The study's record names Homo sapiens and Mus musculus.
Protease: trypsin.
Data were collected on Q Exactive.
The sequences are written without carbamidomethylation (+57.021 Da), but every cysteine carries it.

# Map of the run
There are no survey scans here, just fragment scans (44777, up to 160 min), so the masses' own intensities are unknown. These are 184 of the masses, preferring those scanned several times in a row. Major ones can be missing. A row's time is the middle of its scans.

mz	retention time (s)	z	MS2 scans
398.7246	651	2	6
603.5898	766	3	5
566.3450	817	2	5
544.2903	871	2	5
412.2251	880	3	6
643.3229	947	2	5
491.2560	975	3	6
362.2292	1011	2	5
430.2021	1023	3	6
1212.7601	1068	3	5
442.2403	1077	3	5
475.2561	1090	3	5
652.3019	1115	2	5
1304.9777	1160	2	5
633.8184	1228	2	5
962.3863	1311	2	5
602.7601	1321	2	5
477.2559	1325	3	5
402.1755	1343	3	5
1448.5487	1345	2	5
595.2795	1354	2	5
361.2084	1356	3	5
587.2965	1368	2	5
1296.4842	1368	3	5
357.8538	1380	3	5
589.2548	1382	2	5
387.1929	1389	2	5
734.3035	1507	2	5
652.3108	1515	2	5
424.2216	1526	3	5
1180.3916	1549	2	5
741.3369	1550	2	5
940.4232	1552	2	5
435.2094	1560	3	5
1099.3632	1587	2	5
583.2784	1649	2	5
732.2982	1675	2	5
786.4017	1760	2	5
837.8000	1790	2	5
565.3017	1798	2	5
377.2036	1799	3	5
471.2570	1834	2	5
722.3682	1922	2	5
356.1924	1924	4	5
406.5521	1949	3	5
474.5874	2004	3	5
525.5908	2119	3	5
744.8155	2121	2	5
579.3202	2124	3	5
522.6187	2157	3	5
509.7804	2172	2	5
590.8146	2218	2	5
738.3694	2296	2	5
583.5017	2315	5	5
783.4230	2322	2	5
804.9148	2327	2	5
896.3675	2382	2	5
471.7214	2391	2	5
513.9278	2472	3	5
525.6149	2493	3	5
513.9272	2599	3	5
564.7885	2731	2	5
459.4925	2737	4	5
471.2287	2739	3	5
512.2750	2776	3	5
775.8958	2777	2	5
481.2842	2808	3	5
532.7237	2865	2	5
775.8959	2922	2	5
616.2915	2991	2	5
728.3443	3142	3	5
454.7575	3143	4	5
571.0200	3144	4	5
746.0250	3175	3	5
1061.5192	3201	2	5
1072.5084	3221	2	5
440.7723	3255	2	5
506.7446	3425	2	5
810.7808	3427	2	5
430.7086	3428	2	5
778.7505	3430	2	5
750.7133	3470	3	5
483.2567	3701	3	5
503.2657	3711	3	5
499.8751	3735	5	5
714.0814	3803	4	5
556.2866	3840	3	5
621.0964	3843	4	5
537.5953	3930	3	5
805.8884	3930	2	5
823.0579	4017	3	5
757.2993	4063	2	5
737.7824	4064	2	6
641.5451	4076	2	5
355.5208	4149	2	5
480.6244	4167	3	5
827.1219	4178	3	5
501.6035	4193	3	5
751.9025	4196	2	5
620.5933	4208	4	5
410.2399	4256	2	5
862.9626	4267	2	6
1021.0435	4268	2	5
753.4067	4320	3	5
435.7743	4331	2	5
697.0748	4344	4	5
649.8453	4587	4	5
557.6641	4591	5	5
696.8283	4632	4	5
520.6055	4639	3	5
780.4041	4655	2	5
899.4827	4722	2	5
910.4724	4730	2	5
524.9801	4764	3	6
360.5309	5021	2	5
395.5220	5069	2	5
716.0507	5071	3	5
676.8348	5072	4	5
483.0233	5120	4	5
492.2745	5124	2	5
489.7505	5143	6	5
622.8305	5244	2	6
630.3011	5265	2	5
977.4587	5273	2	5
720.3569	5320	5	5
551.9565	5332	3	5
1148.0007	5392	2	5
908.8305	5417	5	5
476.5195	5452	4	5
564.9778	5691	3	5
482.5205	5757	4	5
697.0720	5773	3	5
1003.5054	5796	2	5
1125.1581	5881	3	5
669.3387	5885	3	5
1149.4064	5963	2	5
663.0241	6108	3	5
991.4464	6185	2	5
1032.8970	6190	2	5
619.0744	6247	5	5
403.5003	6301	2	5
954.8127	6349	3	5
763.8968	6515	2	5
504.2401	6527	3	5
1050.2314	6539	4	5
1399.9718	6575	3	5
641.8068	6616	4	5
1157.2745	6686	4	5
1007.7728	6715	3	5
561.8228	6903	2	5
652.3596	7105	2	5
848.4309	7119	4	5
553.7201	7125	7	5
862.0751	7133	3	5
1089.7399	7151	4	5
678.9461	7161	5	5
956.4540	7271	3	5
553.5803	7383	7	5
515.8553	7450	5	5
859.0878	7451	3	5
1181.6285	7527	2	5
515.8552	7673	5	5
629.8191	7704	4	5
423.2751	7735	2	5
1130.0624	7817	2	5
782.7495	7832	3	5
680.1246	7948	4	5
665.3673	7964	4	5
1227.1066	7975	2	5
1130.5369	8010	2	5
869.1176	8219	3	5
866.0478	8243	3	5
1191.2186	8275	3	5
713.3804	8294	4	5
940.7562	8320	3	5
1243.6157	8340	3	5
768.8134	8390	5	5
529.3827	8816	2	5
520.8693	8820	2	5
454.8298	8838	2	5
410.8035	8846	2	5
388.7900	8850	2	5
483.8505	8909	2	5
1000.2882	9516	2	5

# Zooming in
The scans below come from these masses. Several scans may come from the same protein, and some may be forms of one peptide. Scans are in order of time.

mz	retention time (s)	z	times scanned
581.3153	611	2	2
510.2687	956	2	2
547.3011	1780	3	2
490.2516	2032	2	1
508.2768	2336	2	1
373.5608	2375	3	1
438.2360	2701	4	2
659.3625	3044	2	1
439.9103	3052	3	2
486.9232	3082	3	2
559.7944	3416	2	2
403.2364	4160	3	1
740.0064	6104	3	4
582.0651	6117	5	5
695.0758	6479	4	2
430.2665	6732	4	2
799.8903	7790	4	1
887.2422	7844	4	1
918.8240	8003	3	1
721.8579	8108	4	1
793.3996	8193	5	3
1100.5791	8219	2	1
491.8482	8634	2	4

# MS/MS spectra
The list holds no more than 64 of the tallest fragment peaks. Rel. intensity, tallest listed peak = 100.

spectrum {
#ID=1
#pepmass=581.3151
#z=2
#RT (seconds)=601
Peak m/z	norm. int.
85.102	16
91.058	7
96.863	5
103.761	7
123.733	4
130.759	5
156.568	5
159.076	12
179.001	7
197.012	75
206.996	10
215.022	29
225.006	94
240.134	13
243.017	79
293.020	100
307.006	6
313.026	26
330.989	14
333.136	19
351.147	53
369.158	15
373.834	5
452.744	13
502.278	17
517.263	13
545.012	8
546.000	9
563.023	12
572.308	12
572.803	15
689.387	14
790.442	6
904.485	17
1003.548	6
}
Matches:
- GTVNTEEKRK: 90%
Protein: RNA-binding protein 25 (RBM25, P49756, Homo sapiens)
Peak annotations:
904.485 y7
502.278 y8^2
572.803 parent-NH3^2
689.387 y5
452.744 y7^2
240.134 b3-H2O
572.308 parent-H2O^2
159.076 b2
1003.548 y8
790.442 y6

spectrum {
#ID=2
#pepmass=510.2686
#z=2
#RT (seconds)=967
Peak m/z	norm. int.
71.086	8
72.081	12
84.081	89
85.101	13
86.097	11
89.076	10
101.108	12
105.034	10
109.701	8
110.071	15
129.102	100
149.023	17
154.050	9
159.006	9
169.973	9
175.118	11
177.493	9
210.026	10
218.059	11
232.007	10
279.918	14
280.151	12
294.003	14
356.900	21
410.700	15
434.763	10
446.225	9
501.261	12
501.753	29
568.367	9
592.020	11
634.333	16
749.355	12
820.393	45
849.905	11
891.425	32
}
Matches:
- KAADEAKMR: 99%
Protein: ATP-dependent RNA helicase DHX15 (DHX15, O43143, Homo sapiens)
Peak annotations:
84.081 immonium K-NH3
820.393 y7
891.425 y8
501.753 parent-NH3^2
634.333 y5
410.700 y7^2
501.261 parent-H2O^2
749.355 y6
101.108 a1
175.118 y1
446.225 y8^2

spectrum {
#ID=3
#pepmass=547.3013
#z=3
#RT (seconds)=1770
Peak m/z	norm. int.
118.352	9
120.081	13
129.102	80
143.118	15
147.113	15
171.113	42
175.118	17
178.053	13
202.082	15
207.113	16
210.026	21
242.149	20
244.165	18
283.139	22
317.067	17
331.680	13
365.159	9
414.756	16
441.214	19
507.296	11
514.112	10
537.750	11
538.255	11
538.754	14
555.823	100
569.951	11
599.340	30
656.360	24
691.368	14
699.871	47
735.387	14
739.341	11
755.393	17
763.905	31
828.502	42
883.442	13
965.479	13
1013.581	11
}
Matches:
- LGASNSPGQPNSVKRK: 99%
Protein: RNA-binding protein 25 (RBM25, P49756, Homo sapiens)
Peak annotations:
555.823 y10^2
129.102 y1-H2O
699.871 y13^2
828.502 y7
171.113 b2
763.905 y15^2
599.340 y11^2
656.360 y12^2
283.139 int(PGQ)
242.149 b3
755.393 y15-NH3^2
414.756 y7^2
202.082 int(SN)
147.113 y1
143.118 a2
691.368 y13-NH3^2
735.387 y14^2
1013.581 y9
507.296 y9^2

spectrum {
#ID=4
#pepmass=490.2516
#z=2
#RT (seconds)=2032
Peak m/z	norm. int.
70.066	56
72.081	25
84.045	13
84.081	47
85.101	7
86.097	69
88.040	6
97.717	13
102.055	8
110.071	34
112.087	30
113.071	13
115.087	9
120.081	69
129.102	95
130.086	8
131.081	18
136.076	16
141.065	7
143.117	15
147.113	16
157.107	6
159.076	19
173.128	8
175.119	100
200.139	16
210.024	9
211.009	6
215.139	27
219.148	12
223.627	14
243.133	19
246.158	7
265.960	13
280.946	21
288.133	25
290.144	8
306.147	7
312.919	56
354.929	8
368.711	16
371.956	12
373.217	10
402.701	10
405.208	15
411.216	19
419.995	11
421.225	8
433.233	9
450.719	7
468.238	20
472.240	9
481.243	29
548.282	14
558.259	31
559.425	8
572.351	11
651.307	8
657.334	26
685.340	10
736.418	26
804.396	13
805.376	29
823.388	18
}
Matches:
- GTFVERDR: 90%
Protein: U1 small nuclear ribonucleoprotein A (SNRPA, P09012, Homo sapiens)
Peak annotations:
175.119 y1
120.081 immonium F
558.259 y4-NH3
112.087 immonium R-NH3
481.243 parent-H2O^2
805.376 b7
657.334 y5-NH3
72.081 immonium V
288.133 b3-H2O
159.076 b2
411.216 y6^2
131.081 a2
405.208 b4
84.045 immonium E-H2O
804.396 y6-NH3
402.701 y6-NH3^2
102.055 immonium E
290.144 y2
306.147 b3
141.065 b2-H2O
157.107 y1-H2O
88.040 immonium D

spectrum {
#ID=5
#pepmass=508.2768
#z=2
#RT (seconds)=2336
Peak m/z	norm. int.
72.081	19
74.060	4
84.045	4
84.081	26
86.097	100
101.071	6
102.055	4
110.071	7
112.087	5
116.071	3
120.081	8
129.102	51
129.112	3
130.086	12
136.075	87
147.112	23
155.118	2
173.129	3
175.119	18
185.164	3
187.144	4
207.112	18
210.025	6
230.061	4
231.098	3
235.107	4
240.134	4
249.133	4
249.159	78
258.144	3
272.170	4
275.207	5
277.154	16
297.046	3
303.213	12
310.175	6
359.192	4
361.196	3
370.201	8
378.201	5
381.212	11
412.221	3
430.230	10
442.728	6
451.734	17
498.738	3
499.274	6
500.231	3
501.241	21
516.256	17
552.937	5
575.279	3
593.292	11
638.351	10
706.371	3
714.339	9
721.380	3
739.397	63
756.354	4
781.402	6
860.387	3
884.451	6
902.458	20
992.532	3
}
Matches:
- LYTEKAYK: 98%
Protein: ATP-dependent RNA helicase DHX15 (DHX15, O43143, Homo sapiens)
Peak annotations:
86.097 immonium L/I
136.075 immonium Y
249.159 a2
739.397 y6
129.102 y1-H2O
84.081 immonium K-NH3
147.112 y1
902.458 y7
207.112 int(AY-CO)
451.734 y7^2
277.154 b2
130.086 y1-NH3
381.212 y3
430.230 int(TEKA)
638.351 y5
370.201 y6^2
442.728 y7-H2O^2
310.175 y2
884.451 y7-H2O
499.274 parent-H2O^2
378.201 b3
235.107 int(AY)
84.045 immonium E-H2O
74.060 immonium T
359.192 int(TEK)
240.134 int(EK-H2O)
102.055 immonium E
706.371 b6
258.144 int(EK)
721.380 y6-H2O
231.098 int(TE)
361.196 y6-H2O^2

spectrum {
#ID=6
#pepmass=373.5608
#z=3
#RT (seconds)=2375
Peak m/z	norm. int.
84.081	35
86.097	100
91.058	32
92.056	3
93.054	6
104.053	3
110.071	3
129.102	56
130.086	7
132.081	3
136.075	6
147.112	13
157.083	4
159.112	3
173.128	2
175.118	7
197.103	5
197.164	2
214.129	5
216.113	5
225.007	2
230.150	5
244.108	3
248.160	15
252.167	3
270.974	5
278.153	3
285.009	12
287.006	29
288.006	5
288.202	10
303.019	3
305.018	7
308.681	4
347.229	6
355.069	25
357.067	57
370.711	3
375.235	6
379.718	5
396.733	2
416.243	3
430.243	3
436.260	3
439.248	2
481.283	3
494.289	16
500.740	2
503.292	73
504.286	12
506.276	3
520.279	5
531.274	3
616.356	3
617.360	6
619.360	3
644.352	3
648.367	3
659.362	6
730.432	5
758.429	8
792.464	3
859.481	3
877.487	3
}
Matches:
- IGRPGYKVTK: 99%
Protein: Splicing factor 3A subunit 2 (SF3A2, Q15428, Homo sapiens)
Peak annotations:
86.097 immonium L/I
503.292 y9^2
129.102 y1-H2O
84.081 immonium K-NH3
494.289 y9-H2O^2
248.160 y2
147.112 y1
130.086 y1-NH3
136.075 immonium Y
347.229 y3
230.150 y2-H2O
436.260 b8^2
792.464 y7
644.352 b6
481.283 b5
616.356 a6
396.733 y7^2

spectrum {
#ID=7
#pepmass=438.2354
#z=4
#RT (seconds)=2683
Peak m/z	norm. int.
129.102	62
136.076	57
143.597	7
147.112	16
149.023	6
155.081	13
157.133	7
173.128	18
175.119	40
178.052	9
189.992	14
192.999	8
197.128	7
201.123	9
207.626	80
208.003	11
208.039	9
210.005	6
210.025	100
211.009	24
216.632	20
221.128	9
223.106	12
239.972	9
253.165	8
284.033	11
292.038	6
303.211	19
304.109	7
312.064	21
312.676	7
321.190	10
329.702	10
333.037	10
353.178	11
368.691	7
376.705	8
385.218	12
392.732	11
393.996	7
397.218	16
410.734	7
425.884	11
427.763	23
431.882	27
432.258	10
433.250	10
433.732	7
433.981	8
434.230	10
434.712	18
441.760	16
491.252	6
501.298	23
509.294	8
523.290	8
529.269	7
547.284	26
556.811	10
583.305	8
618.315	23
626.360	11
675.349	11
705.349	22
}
Matches:
- LRKENQIYSADEKR: 99%
Protein: NF-kappa-B-activating protein (NKAP, Q8N5F7, Homo sapiens) (or a close relative)
Peak annotations:
207.626 y3-H2O^2
136.076 immonium Y
175.119 y1
547.284 y4
618.315 y5
705.349 y6
216.632 y3^2
303.211 y2
434.712 y7^2
441.760 b7^2
385.218 b6^2
353.178 y6^2
432.258 y3
433.250 b7-NH3^2
321.190 b5^2
434.230 parent-NH3^4 13C
523.290 b8^2
376.705 b6-NH3^2
433.981 parent-NH3^4
253.165 b2-NH3
143.597 y2-NH3^2
529.269 y4-H2O
312.676 b5-NH3^2
433.732 parent-H2O^4
491.252 y8^2

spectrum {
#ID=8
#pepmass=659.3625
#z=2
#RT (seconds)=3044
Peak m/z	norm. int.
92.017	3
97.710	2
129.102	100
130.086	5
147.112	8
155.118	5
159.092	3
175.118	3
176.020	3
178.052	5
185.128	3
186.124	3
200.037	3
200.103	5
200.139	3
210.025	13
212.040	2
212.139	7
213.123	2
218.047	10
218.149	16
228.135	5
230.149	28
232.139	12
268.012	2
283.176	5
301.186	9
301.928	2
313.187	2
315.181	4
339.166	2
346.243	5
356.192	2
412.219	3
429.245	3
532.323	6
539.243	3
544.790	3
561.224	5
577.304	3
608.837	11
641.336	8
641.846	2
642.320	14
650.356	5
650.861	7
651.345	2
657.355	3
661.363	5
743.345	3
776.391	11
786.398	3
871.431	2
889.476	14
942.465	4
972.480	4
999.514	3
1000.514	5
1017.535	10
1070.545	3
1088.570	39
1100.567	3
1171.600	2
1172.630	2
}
Matches:
- TKAQLDEWKAK: 99%
Protein: RNA-binding protein 25 (RBM25, P49756, Homo sapiens)
Peak annotations:
129.102 y1-H2O
1088.570 y9
230.149 b2
218.149 y2
889.476 y7
608.837 y10^2
776.391 y6
1017.535 y8
301.186 b3
147.112 y1
650.861 parent-H2O^2 13C
212.139 b2-H2O
532.323 y4
661.363 y5
283.176 b3-H2O
346.243 y3
200.103 int(AQ)
1000.514 y8-NH3
130.086 y1-NH3
650.356 parent-H2O^2
972.480 b8
315.181 int(WK)
657.355 b6
1100.567 b9
786.398 b7
544.790 y9^2
200.139 y2-H2O
577.304 b10-H2O^2
159.092 immonium W
412.219 b4-NH3
429.245 b4
1171.600 b10
313.187 int(AQL)
213.123 b2-NH3

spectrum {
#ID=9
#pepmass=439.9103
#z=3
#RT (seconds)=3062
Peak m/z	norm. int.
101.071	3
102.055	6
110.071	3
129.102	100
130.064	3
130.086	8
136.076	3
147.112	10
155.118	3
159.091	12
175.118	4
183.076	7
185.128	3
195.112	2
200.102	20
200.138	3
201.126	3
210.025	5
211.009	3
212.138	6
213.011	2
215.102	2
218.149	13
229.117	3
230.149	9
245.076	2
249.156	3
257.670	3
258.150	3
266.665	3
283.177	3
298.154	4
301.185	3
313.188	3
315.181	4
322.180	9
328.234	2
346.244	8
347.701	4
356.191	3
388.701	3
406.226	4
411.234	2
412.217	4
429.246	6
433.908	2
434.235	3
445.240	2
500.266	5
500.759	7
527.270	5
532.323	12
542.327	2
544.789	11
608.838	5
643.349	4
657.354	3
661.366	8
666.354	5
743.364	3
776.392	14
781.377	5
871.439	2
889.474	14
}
Same neutral mass as scan 8, at another charge and at about the same time. Shared peaks include that scan's y2, y3, y4, y5, y6, y7, y9^2 and y10^2.
Matches:
- TKAQLDEWKAK: 99%
Protein: RNA-binding protein 25 (RBM25, P49756, Homo sapiens)
Peak annotations:
129.102 y1-H2O
200.102 int(AQ)
889.474 y7
776.392 y6
218.149 y2
532.323 y4
159.091 immonium W
544.789 y9^2
147.112 y1
230.149 b2
322.180 y5-H2O^2
661.366 y5
130.086 y1-NH3
346.244 y3
500.759 y8-NH3^2
102.055 immonium E
429.246 b4
212.138 b2-H2O
500.266 y8-H2O^2
608.838 y10^2
315.181 int(WK)
643.349 y5-H2O
406.226 y10^3
412.217 b4-NH3
434.235 parent-NH3^3
258.150 y4-NH3^2
301.185 b3
657.354 b6
200.138 y2-H2O
266.665 y4^2
283.177 b3-H2O
101.071 immonium Q
388.701 y6^2
313.188 int(AQL)
229.117 int(LD)
245.076 int(DE)
411.234 b4-H2O
542.327 b5
445.240 y7^2
433.908 parent-H2O^3
328.234 y3-H2O

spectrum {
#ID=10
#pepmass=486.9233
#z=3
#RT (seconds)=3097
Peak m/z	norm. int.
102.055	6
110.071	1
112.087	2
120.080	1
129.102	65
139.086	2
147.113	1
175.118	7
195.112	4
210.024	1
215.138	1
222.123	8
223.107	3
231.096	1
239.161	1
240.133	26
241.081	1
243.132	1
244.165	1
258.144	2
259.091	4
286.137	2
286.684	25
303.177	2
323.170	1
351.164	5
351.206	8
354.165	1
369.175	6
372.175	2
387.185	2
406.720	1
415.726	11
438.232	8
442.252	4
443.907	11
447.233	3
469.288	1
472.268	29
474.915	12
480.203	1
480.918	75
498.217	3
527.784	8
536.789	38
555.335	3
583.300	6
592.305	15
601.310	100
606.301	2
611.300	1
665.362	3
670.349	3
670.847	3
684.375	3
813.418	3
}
Matches:
- EKEELEEIRQR: 99%
Protein: RNA-binding protein 25 (RBM25, P49756, Homo sapiens)
Peak annotations:
601.310 y9^2
480.918 parent-H2O^3
536.789 y8^2
472.268 y7^2
240.133 b2-H2O
286.684 y4^2
592.305 y9-H2O^2
415.726 y6^2
443.907 y10^3
351.206 y5^2
527.784 y8-H2O^2
175.118 y1
102.055 a1
369.175 b3-H2O
442.252 y3-NH3
259.091 int(EE)
665.362 y10^2
684.375 y5-NH3
555.335 y4-NH3
498.217 b4-H2O
813.418 y6-NH3
112.087 immonium R-NH3
387.185 b3
303.177 y2
258.144 b2
372.175 int(EEL)
241.081 int(EE-H2O)
215.138 int(EL-CO)
611.300 b5-H2O
243.132 int(EL)
354.165 int(EEL-H2O)
231.096 int(EE-CO)
406.720 y6-H2O^2

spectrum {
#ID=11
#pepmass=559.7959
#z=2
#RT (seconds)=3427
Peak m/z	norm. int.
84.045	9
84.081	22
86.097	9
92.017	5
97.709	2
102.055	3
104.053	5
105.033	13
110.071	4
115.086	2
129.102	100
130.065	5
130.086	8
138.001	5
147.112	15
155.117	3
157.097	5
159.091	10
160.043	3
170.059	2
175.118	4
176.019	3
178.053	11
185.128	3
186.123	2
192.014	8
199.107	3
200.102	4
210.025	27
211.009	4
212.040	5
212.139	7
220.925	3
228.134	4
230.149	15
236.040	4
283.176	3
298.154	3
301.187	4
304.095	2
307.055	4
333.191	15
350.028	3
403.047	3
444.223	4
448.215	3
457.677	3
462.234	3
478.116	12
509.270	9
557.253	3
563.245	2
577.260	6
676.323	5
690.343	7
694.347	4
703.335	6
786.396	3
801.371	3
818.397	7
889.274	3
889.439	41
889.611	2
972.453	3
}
Compared with scan 9, the neutral mass is about 199.13 Da lighter. The peaks in common include scan 9's b2, b3 and y1. Shifted by that mass, divided by the ion's charge: that scan's y4 to 333.191 (y2 here), y5 to 462.234 (y3 here), y6 to 577.260 (y4 here), y7 to 690.343 (y5 here), y10^2 to 509.270 (y8^2 here).
Matches:
- TKAQLDEWK: 99%
Protein: RNA-binding protein 25 (RBM25, P49756, Homo sapiens)
Peak annotations:
129.102 y1-H2O
889.439 y7
84.081 immonium K-NH3
230.149 b2
147.112 y1
333.191 y2
159.091 immonium W
86.097 immonium L/I
84.045 immonium E-H2O
509.270 y8^2
130.086 y1-NH3
690.343 y5
212.139 b2-H2O
818.397 y6
577.260 y4
444.223 y3-H2O
301.187 b3
801.371 y6-NH3
283.176 b3-H2O
462.234 y3
102.055 immonium E
786.396 b7

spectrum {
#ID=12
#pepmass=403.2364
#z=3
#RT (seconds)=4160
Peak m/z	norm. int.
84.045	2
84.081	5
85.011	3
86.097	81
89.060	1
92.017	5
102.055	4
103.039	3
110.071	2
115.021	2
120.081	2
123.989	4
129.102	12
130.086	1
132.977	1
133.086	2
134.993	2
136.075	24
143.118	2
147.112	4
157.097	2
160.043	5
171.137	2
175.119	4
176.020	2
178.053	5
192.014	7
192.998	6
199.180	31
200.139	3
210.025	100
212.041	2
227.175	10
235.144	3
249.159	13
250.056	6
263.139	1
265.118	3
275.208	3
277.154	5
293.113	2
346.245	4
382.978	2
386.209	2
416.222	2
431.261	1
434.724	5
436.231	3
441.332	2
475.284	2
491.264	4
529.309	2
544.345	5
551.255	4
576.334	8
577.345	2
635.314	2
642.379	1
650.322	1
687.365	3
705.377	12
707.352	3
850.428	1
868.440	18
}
Matches:
- LLIYETEAKK: 99%
Protein: RNA-binding protein 25 (RBM25, P49756, Homo sapiens)
Peak annotations:
86.097 immonium L/I
199.180 a2
136.075 immonium Y
868.440 y7
249.159 int(IY-CO)
129.102 y1-H2O
705.377 y6
227.175 b2
576.334 y5
84.081 immonium K-NH3
434.724 y7^2
277.154 int(IY)
491.264 y8^2
346.245 y3
147.112 y1
102.055 immonium E
275.208 y2
200.139 int(AK)
265.118 int(YE-CO)
687.365 y6-H2O
84.045 immonium E-H2O
293.113 int(YE)
475.284 y4
130.086 y1-NH3
850.428 y7-H2O

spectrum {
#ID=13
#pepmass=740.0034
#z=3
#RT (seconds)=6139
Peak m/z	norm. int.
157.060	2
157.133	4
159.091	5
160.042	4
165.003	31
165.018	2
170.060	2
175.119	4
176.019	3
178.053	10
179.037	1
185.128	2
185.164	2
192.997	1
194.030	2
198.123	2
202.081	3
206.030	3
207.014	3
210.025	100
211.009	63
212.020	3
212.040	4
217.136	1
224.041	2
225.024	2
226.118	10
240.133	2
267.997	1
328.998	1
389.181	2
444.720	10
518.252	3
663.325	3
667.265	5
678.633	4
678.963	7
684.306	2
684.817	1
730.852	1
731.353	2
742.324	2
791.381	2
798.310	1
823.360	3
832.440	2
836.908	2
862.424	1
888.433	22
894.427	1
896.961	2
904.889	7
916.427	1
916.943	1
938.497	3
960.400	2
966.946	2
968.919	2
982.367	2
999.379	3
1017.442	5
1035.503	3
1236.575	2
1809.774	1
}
Matches:
- IAPQYYDMSNFPQCEAKR: 90%
Protein: ATP-dependent RNA helicase DHX15 (DHX15, O43143, Homo sapiens)
Peak annotations:
888.433 y7
444.720 y7^2
904.889 y14^2
678.963 y16^3 13C
1017.442 y16^2
175.119 y1
157.133 a2
678.633 y16^3
1035.503 y8
823.360 y13^2
518.252 y8^2
663.325 y5
185.128 b2
960.400 y15-NH3^2
791.381 y6
1236.575 y10
684.306 y11^2
968.919 y15^2

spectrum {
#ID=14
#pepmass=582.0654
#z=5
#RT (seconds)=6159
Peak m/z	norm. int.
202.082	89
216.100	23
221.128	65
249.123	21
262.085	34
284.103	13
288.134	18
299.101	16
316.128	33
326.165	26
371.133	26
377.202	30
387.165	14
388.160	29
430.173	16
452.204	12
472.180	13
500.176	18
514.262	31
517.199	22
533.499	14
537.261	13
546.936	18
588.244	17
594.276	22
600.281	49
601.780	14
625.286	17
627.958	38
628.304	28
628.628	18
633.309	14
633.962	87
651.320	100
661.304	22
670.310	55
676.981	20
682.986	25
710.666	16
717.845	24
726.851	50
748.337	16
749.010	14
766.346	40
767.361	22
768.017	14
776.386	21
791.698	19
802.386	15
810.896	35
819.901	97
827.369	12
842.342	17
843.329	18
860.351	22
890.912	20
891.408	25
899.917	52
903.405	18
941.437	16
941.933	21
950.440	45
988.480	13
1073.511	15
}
Matches: unknown

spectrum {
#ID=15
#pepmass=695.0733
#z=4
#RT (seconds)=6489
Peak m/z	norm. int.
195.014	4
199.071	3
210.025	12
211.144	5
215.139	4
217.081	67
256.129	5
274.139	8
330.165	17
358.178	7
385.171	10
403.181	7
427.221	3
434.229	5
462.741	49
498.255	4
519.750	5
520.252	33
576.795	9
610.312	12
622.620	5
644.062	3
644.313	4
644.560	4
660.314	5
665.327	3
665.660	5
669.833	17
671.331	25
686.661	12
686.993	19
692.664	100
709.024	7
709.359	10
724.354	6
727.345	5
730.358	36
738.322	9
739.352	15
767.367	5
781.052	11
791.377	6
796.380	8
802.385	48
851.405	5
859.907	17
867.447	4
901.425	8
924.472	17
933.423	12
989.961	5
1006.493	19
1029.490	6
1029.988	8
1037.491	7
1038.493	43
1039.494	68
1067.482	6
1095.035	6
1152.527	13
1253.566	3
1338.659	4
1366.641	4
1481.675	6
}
Matches: unidentified

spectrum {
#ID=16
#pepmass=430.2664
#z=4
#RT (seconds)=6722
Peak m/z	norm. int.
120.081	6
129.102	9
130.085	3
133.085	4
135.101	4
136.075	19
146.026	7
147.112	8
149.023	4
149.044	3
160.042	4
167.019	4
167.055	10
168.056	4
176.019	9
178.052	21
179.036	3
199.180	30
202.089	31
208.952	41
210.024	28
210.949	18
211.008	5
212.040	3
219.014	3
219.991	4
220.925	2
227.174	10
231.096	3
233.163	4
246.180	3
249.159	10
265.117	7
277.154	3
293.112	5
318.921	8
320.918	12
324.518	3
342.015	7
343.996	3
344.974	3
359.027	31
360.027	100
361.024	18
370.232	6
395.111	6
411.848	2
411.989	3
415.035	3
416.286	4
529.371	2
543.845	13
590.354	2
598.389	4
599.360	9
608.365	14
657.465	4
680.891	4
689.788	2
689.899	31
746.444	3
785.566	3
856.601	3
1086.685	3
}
Compared with scan 12, this peptide measures about 510.35 Da heavier. Recurring here: scan 12's b2 and y1. Shifted by that mass, divided by the ion's charge: that scan's y2 to 785.566 (y7 here), y3 to 856.601 (y8 here), y5 to 1086.685 (y10 here), y7^2 to 689.899 (y12^2 here), y8^2 to 746.444 (y13^2 here).
Matches:
- LLIYETEAKKIGLVK: 99%
Protein: RNA-binding protein 25 (RBM25, P49756, Homo sapiens)
Peak annotations:
689.899 y12^2
199.180 a2
136.075 immonium Y
608.365 y11^2
543.845 y10^2
227.174 b2
599.360 y11-H2O^2
129.102 y1-H2O
147.112 y1
657.465 y6
416.286 y4
680.891 y12-H2O^2
246.180 y2
130.085 y1-NH3
1086.685 y10
746.444 y13^2
856.601 y8
785.566 y7
529.371 y5

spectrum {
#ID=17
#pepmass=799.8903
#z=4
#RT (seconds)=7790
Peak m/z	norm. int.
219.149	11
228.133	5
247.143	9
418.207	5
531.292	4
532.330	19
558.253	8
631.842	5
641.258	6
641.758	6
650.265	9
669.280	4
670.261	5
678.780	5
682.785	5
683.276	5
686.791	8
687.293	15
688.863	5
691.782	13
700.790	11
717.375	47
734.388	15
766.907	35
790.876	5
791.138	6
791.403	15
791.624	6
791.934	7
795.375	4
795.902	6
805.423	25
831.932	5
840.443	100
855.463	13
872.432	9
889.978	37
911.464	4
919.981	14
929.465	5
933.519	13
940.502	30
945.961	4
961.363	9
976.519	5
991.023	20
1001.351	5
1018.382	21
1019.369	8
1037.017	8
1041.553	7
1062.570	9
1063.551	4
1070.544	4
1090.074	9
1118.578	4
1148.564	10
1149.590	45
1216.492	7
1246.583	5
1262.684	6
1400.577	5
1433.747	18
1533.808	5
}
Matches:
- AKENDENCGPTTTVFVGNISEKASDMLIR: 99%
Protein: RNA-binding protein 25 (RBM25, P49756, Homo sapiens)
Peak annotations:
840.443 y15^2
717.375 y13^2
1149.590 y10
889.978 y16^2
766.907 y14^2
940.502 y17^2
805.423 y7
1018.382 b9
991.023 y18^2
532.330 y4
1433.747 y13
734.388 y6
687.293 b6
933.519 y8
700.790 b13-H2O^2
219.149 int(VF-CO)
1090.074 y20^2
961.363 b8
650.265 b12-H2O^2
247.143 int(VF)
1062.570 y9
558.253 b5
1216.492 b11
1041.553 y19^2
1262.684 y11
831.932 y15-NH3^2
688.863 y12^2
670.261 b6-NH3
1400.577 b13-H2O
631.842 y11^2
228.133 int(NI)
418.207 int(FVGN)
1118.578 y21^2
795.375 parent-H2O^4
669.280 b6-H2O

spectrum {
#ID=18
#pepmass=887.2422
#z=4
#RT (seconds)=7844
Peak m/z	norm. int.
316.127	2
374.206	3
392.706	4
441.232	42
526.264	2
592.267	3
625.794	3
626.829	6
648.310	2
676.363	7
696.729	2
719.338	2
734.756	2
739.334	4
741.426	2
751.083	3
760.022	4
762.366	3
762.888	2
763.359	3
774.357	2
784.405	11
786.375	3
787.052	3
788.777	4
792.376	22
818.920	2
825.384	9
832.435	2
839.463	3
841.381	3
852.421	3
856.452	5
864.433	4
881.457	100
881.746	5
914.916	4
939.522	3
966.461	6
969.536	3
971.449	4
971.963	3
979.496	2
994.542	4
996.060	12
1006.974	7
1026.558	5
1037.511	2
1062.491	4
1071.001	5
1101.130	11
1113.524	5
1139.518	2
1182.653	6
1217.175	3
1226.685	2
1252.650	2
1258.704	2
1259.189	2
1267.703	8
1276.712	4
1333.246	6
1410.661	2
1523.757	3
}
Matches:
- IKREVDDLGPEVGDIKIIPLYSTLPPQQQQR: 99%
Protein: ATP-dependent RNA helicase DHX15 (DHX15, O43143, Homo sapiens)
Peak annotations:
881.457 y7
441.232 y7^2
996.060 b18^2
1101.130 b20^2
784.405 y6
1267.703 b23-H2O^2
676.363 b12^2
1333.246 b24^2
1182.653 b21^2
626.829 b11^2
1026.558 b9
856.452 b7
1276.712 b23^2
788.777 b21^3
392.706 y6^2
864.433 y7-NH3
994.542 y8
969.536 b8
374.206 int(PLY)
1523.757 b14
939.522 b17^2
1217.175 b22-H2O^2
741.426 b6
1252.650 b11
696.729 b19^3

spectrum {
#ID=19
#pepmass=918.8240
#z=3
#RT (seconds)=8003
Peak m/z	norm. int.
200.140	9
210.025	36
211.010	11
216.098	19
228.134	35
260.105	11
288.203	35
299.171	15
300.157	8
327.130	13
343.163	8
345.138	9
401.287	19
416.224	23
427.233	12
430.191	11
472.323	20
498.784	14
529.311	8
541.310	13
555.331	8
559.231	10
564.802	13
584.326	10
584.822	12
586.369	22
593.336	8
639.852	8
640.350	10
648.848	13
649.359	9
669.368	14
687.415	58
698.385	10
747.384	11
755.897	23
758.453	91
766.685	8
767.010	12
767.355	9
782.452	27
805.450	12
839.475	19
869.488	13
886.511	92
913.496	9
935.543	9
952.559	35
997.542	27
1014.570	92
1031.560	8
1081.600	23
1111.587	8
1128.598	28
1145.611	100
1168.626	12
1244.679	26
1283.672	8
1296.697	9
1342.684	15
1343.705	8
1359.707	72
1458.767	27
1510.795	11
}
Matches:
- INAQKNLGIESQVDVMQQATNAILR: 99%
Protein: Probable ATP-dependent RNA helicase DDX46 (Ddx46, Q569Z5, Mus musculus)
Peak annotations:
1145.611 y10
886.511 y8
1014.570 y9
758.453 y7
1359.707 y12
687.415 y6
228.134 b2
288.203 y2
952.559 b9
782.452 b7
1458.767 y13
997.542 y9-NH3
1244.679 y11
1081.600 b10
755.897 b14^2
586.369 y5
472.323 y4
216.098 int(SQ)
839.475 b8
401.287 y3
1342.684 y12-NH3
299.171 b3
669.368 b6
498.784 y9-H2O^2
869.488 y8-NH3
541.310 b10^2
648.848 b12^2
327.130 int(ESQ-H2O)
1168.626 b11
584.822 b11^2
427.233 b4
430.191 int(SQVD)
1510.795 b14
260.105 int(MQ)
747.384 b14-NH3^2
698.385 b13^2
345.138 int(ESQ)
200.140 a2
1296.697 b12
555.331 b5
343.163 int(QVD)
300.157 int(GIE)

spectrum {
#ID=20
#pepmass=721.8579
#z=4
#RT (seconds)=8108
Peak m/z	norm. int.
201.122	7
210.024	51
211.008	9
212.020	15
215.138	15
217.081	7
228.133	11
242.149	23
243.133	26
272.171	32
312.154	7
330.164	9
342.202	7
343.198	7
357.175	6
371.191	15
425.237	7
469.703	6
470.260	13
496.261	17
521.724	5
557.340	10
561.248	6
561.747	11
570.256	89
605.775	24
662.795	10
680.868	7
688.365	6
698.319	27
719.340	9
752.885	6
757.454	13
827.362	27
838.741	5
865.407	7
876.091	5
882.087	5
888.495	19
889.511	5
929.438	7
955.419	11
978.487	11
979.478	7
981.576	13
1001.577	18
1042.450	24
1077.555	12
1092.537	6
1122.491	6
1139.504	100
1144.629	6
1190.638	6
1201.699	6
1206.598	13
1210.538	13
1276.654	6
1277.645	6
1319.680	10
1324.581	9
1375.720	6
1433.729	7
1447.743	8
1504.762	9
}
Matches:
- GAIEVLIREYSSELNAPSQESDSHPR: 99%
Protein: RNA-binding protein 25 (RBM25, P49756, Homo sapiens)
Peak annotations:
1139.504 y10
570.256 y10^2
272.171 y2
827.362 y7
698.319 y6
243.133 int(IE)
605.775 y11^2
1042.450 y9
242.149 b3
496.261 y4
371.191 b4
215.138 int(IE-CO)
470.260 b5
981.576 b9
1210.538 y11
955.419 y8
561.747 y10-NH3^2
228.133 int(LN)
662.795 y12^2
719.340 y13^2
1324.581 y12
330.164 int(SEL)
1447.743 b13
312.154 int(SEL-H2O)
217.081 int(SE)
343.198 a4
342.202 int(IEV)
357.175 int(ELN)
561.248 y10-H2O^2
469.703 y8-NH3^2
1144.629 b10
521.724 y9^2
838.741 y22^3

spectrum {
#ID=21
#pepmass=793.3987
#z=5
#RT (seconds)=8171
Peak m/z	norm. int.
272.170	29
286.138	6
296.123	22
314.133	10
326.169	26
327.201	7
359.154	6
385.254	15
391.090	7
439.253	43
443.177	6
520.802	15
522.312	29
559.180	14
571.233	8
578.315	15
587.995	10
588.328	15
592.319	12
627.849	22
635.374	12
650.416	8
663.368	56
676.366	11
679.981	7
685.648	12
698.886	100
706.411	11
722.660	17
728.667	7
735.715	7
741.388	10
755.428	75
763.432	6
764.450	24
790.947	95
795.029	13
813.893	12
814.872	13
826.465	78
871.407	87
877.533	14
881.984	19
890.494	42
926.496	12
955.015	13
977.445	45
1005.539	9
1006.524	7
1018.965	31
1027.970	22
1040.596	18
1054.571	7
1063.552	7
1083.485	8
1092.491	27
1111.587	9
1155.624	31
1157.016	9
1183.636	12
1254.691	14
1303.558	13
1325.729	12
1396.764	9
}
Matches: not identified

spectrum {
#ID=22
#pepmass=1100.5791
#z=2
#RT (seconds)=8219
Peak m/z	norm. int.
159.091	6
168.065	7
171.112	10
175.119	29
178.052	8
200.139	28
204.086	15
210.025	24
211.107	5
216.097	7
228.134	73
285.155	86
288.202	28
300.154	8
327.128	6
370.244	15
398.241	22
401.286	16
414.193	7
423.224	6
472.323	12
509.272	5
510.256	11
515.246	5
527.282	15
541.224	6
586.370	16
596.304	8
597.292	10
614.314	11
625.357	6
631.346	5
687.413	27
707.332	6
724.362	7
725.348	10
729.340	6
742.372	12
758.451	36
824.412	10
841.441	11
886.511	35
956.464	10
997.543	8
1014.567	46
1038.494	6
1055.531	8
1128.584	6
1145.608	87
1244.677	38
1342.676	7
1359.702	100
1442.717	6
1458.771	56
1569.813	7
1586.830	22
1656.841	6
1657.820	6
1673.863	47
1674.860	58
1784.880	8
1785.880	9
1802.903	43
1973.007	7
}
Against scan 19, this peptide measures about 554.31 Da lighter. Recurring here: that scan's y6, y7, y8, y9, y10, y11, y12 and y13. Shifted by that mass: that scan's b10 to 527.282 (b5 here), b11 to 614.314 (b6 here).
Matches:
- NLGIESQVDVMQQATNAILR: 99%
Protein: Probable ATP-dependent RNA helicase DDX46 (Ddx46, Q569Z5, Mus musculus)
Peak annotations:
1359.702 y12
1145.608 y10
285.155 b3
228.134 b2
1674.860 y15 13C
1458.771 y13
1673.863 y15
1014.567 y9
1802.903 y16
1244.677 y11
758.451 y7
886.511 y8
175.119 y1
288.202 y2
200.139 a2
687.413 y6
398.241 b4
1586.830 y14
401.286 y3
586.370 y5
527.282 b5
370.244 a4
472.323 y4
742.372 b7
841.441 b8
614.314 b6
510.256 b5-NH3
171.112 int(LG)
597.292 b6-NH3
956.464 b9
725.348 b7-NH3
824.412 b8-NH3
1785.880 y16-NH3
596.304 b6-H2O
300.154 int(GIE)
1784.880 y16-H2O
1055.531 b10
997.543 y9-NH3
1569.813 y14-NH3
1342.676 y12-NH3
1973.007 y18
724.362 b7-H2O
216.097 int(SQ)
1656.841 y15-NH3
1128.584 y10-NH3
211.107 b2-NH3
509.272 b5-H2O

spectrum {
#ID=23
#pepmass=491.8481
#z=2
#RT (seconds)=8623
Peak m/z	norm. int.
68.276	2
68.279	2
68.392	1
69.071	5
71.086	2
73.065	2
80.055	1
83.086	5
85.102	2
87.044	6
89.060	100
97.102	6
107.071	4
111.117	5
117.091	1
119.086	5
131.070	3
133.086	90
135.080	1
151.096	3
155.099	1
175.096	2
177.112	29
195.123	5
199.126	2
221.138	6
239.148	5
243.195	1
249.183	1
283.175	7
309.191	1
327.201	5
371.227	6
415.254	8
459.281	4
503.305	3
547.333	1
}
Matches: no peptide assigned

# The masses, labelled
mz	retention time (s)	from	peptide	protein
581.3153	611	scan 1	GTVNTEEKRK	RBM25
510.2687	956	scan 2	KAADEAKMR	DHX15
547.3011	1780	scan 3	LGASNSPGQPNSVKRK	RBM25
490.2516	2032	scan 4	GTFVERDR	SNRPA
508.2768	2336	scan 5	LYTEKAYK	DHX15
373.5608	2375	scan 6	IGRPGYKVTK	SF3A2
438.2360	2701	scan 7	LRKENQIYSADEKR	NKAP (or a close relative)
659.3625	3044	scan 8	TKAQLDEWKAK	RBM25
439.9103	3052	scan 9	TKAQLDEWKAK	RBM25
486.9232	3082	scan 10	EKEELEEIRQR	RBM25
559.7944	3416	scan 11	TKAQLDEWK	RBM25
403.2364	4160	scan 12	LLIYETEAKK	RBM25
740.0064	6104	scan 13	IAPQYYDMSNFPQCEAKR	DHX15
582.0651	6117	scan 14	unassigned	-
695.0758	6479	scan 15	unassigned	-
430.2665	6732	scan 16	LLIYETEAKKIGLVK	RBM25
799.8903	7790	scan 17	AKENDENCGPTTTVFVGNISEKASDMLIR	RBM25
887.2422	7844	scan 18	IKREVDDLGPEVGDIKIIPLYSTLPPQQQQR	DHX15
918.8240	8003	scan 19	INAQKNLGIESQVDVMQQATNAILR	Ddx46
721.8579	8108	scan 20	GAIEVLIREYSSELNAPSQESDSHPR	RBM25
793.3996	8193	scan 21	unassigned	-
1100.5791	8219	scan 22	NLGIESQVDVMQQATNAILR	Ddx46
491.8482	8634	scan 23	unassigned	-

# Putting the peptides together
- Scans 1, 3, 8, 9, 10, 11, 12, 16, 17 and 20: 9 peptides of RNA-binding protein 25 (RBM25, P49756, Homo sapiens). These scans cover residues 76-104, 165-175, 209-234, 539-549, 672-687, 727-736 and 829-843 of its 843 residues.
- Scans 2, 5, 13 and 18: 4 peptides of ATP-dependent RNA helicase DHX15 (DHX15, O43143, Homo sapiens). These scans cover residues 369-399, 484-491, 608-616 and 761-778 of its 795 residues.
- Scans 19 and 22: 2 peptides of Probable ATP-dependent RNA helicase DDX46 (Ddx46, Q569Z5, Mus musculus). These scans cover residues 859-883 of its 1032 residues.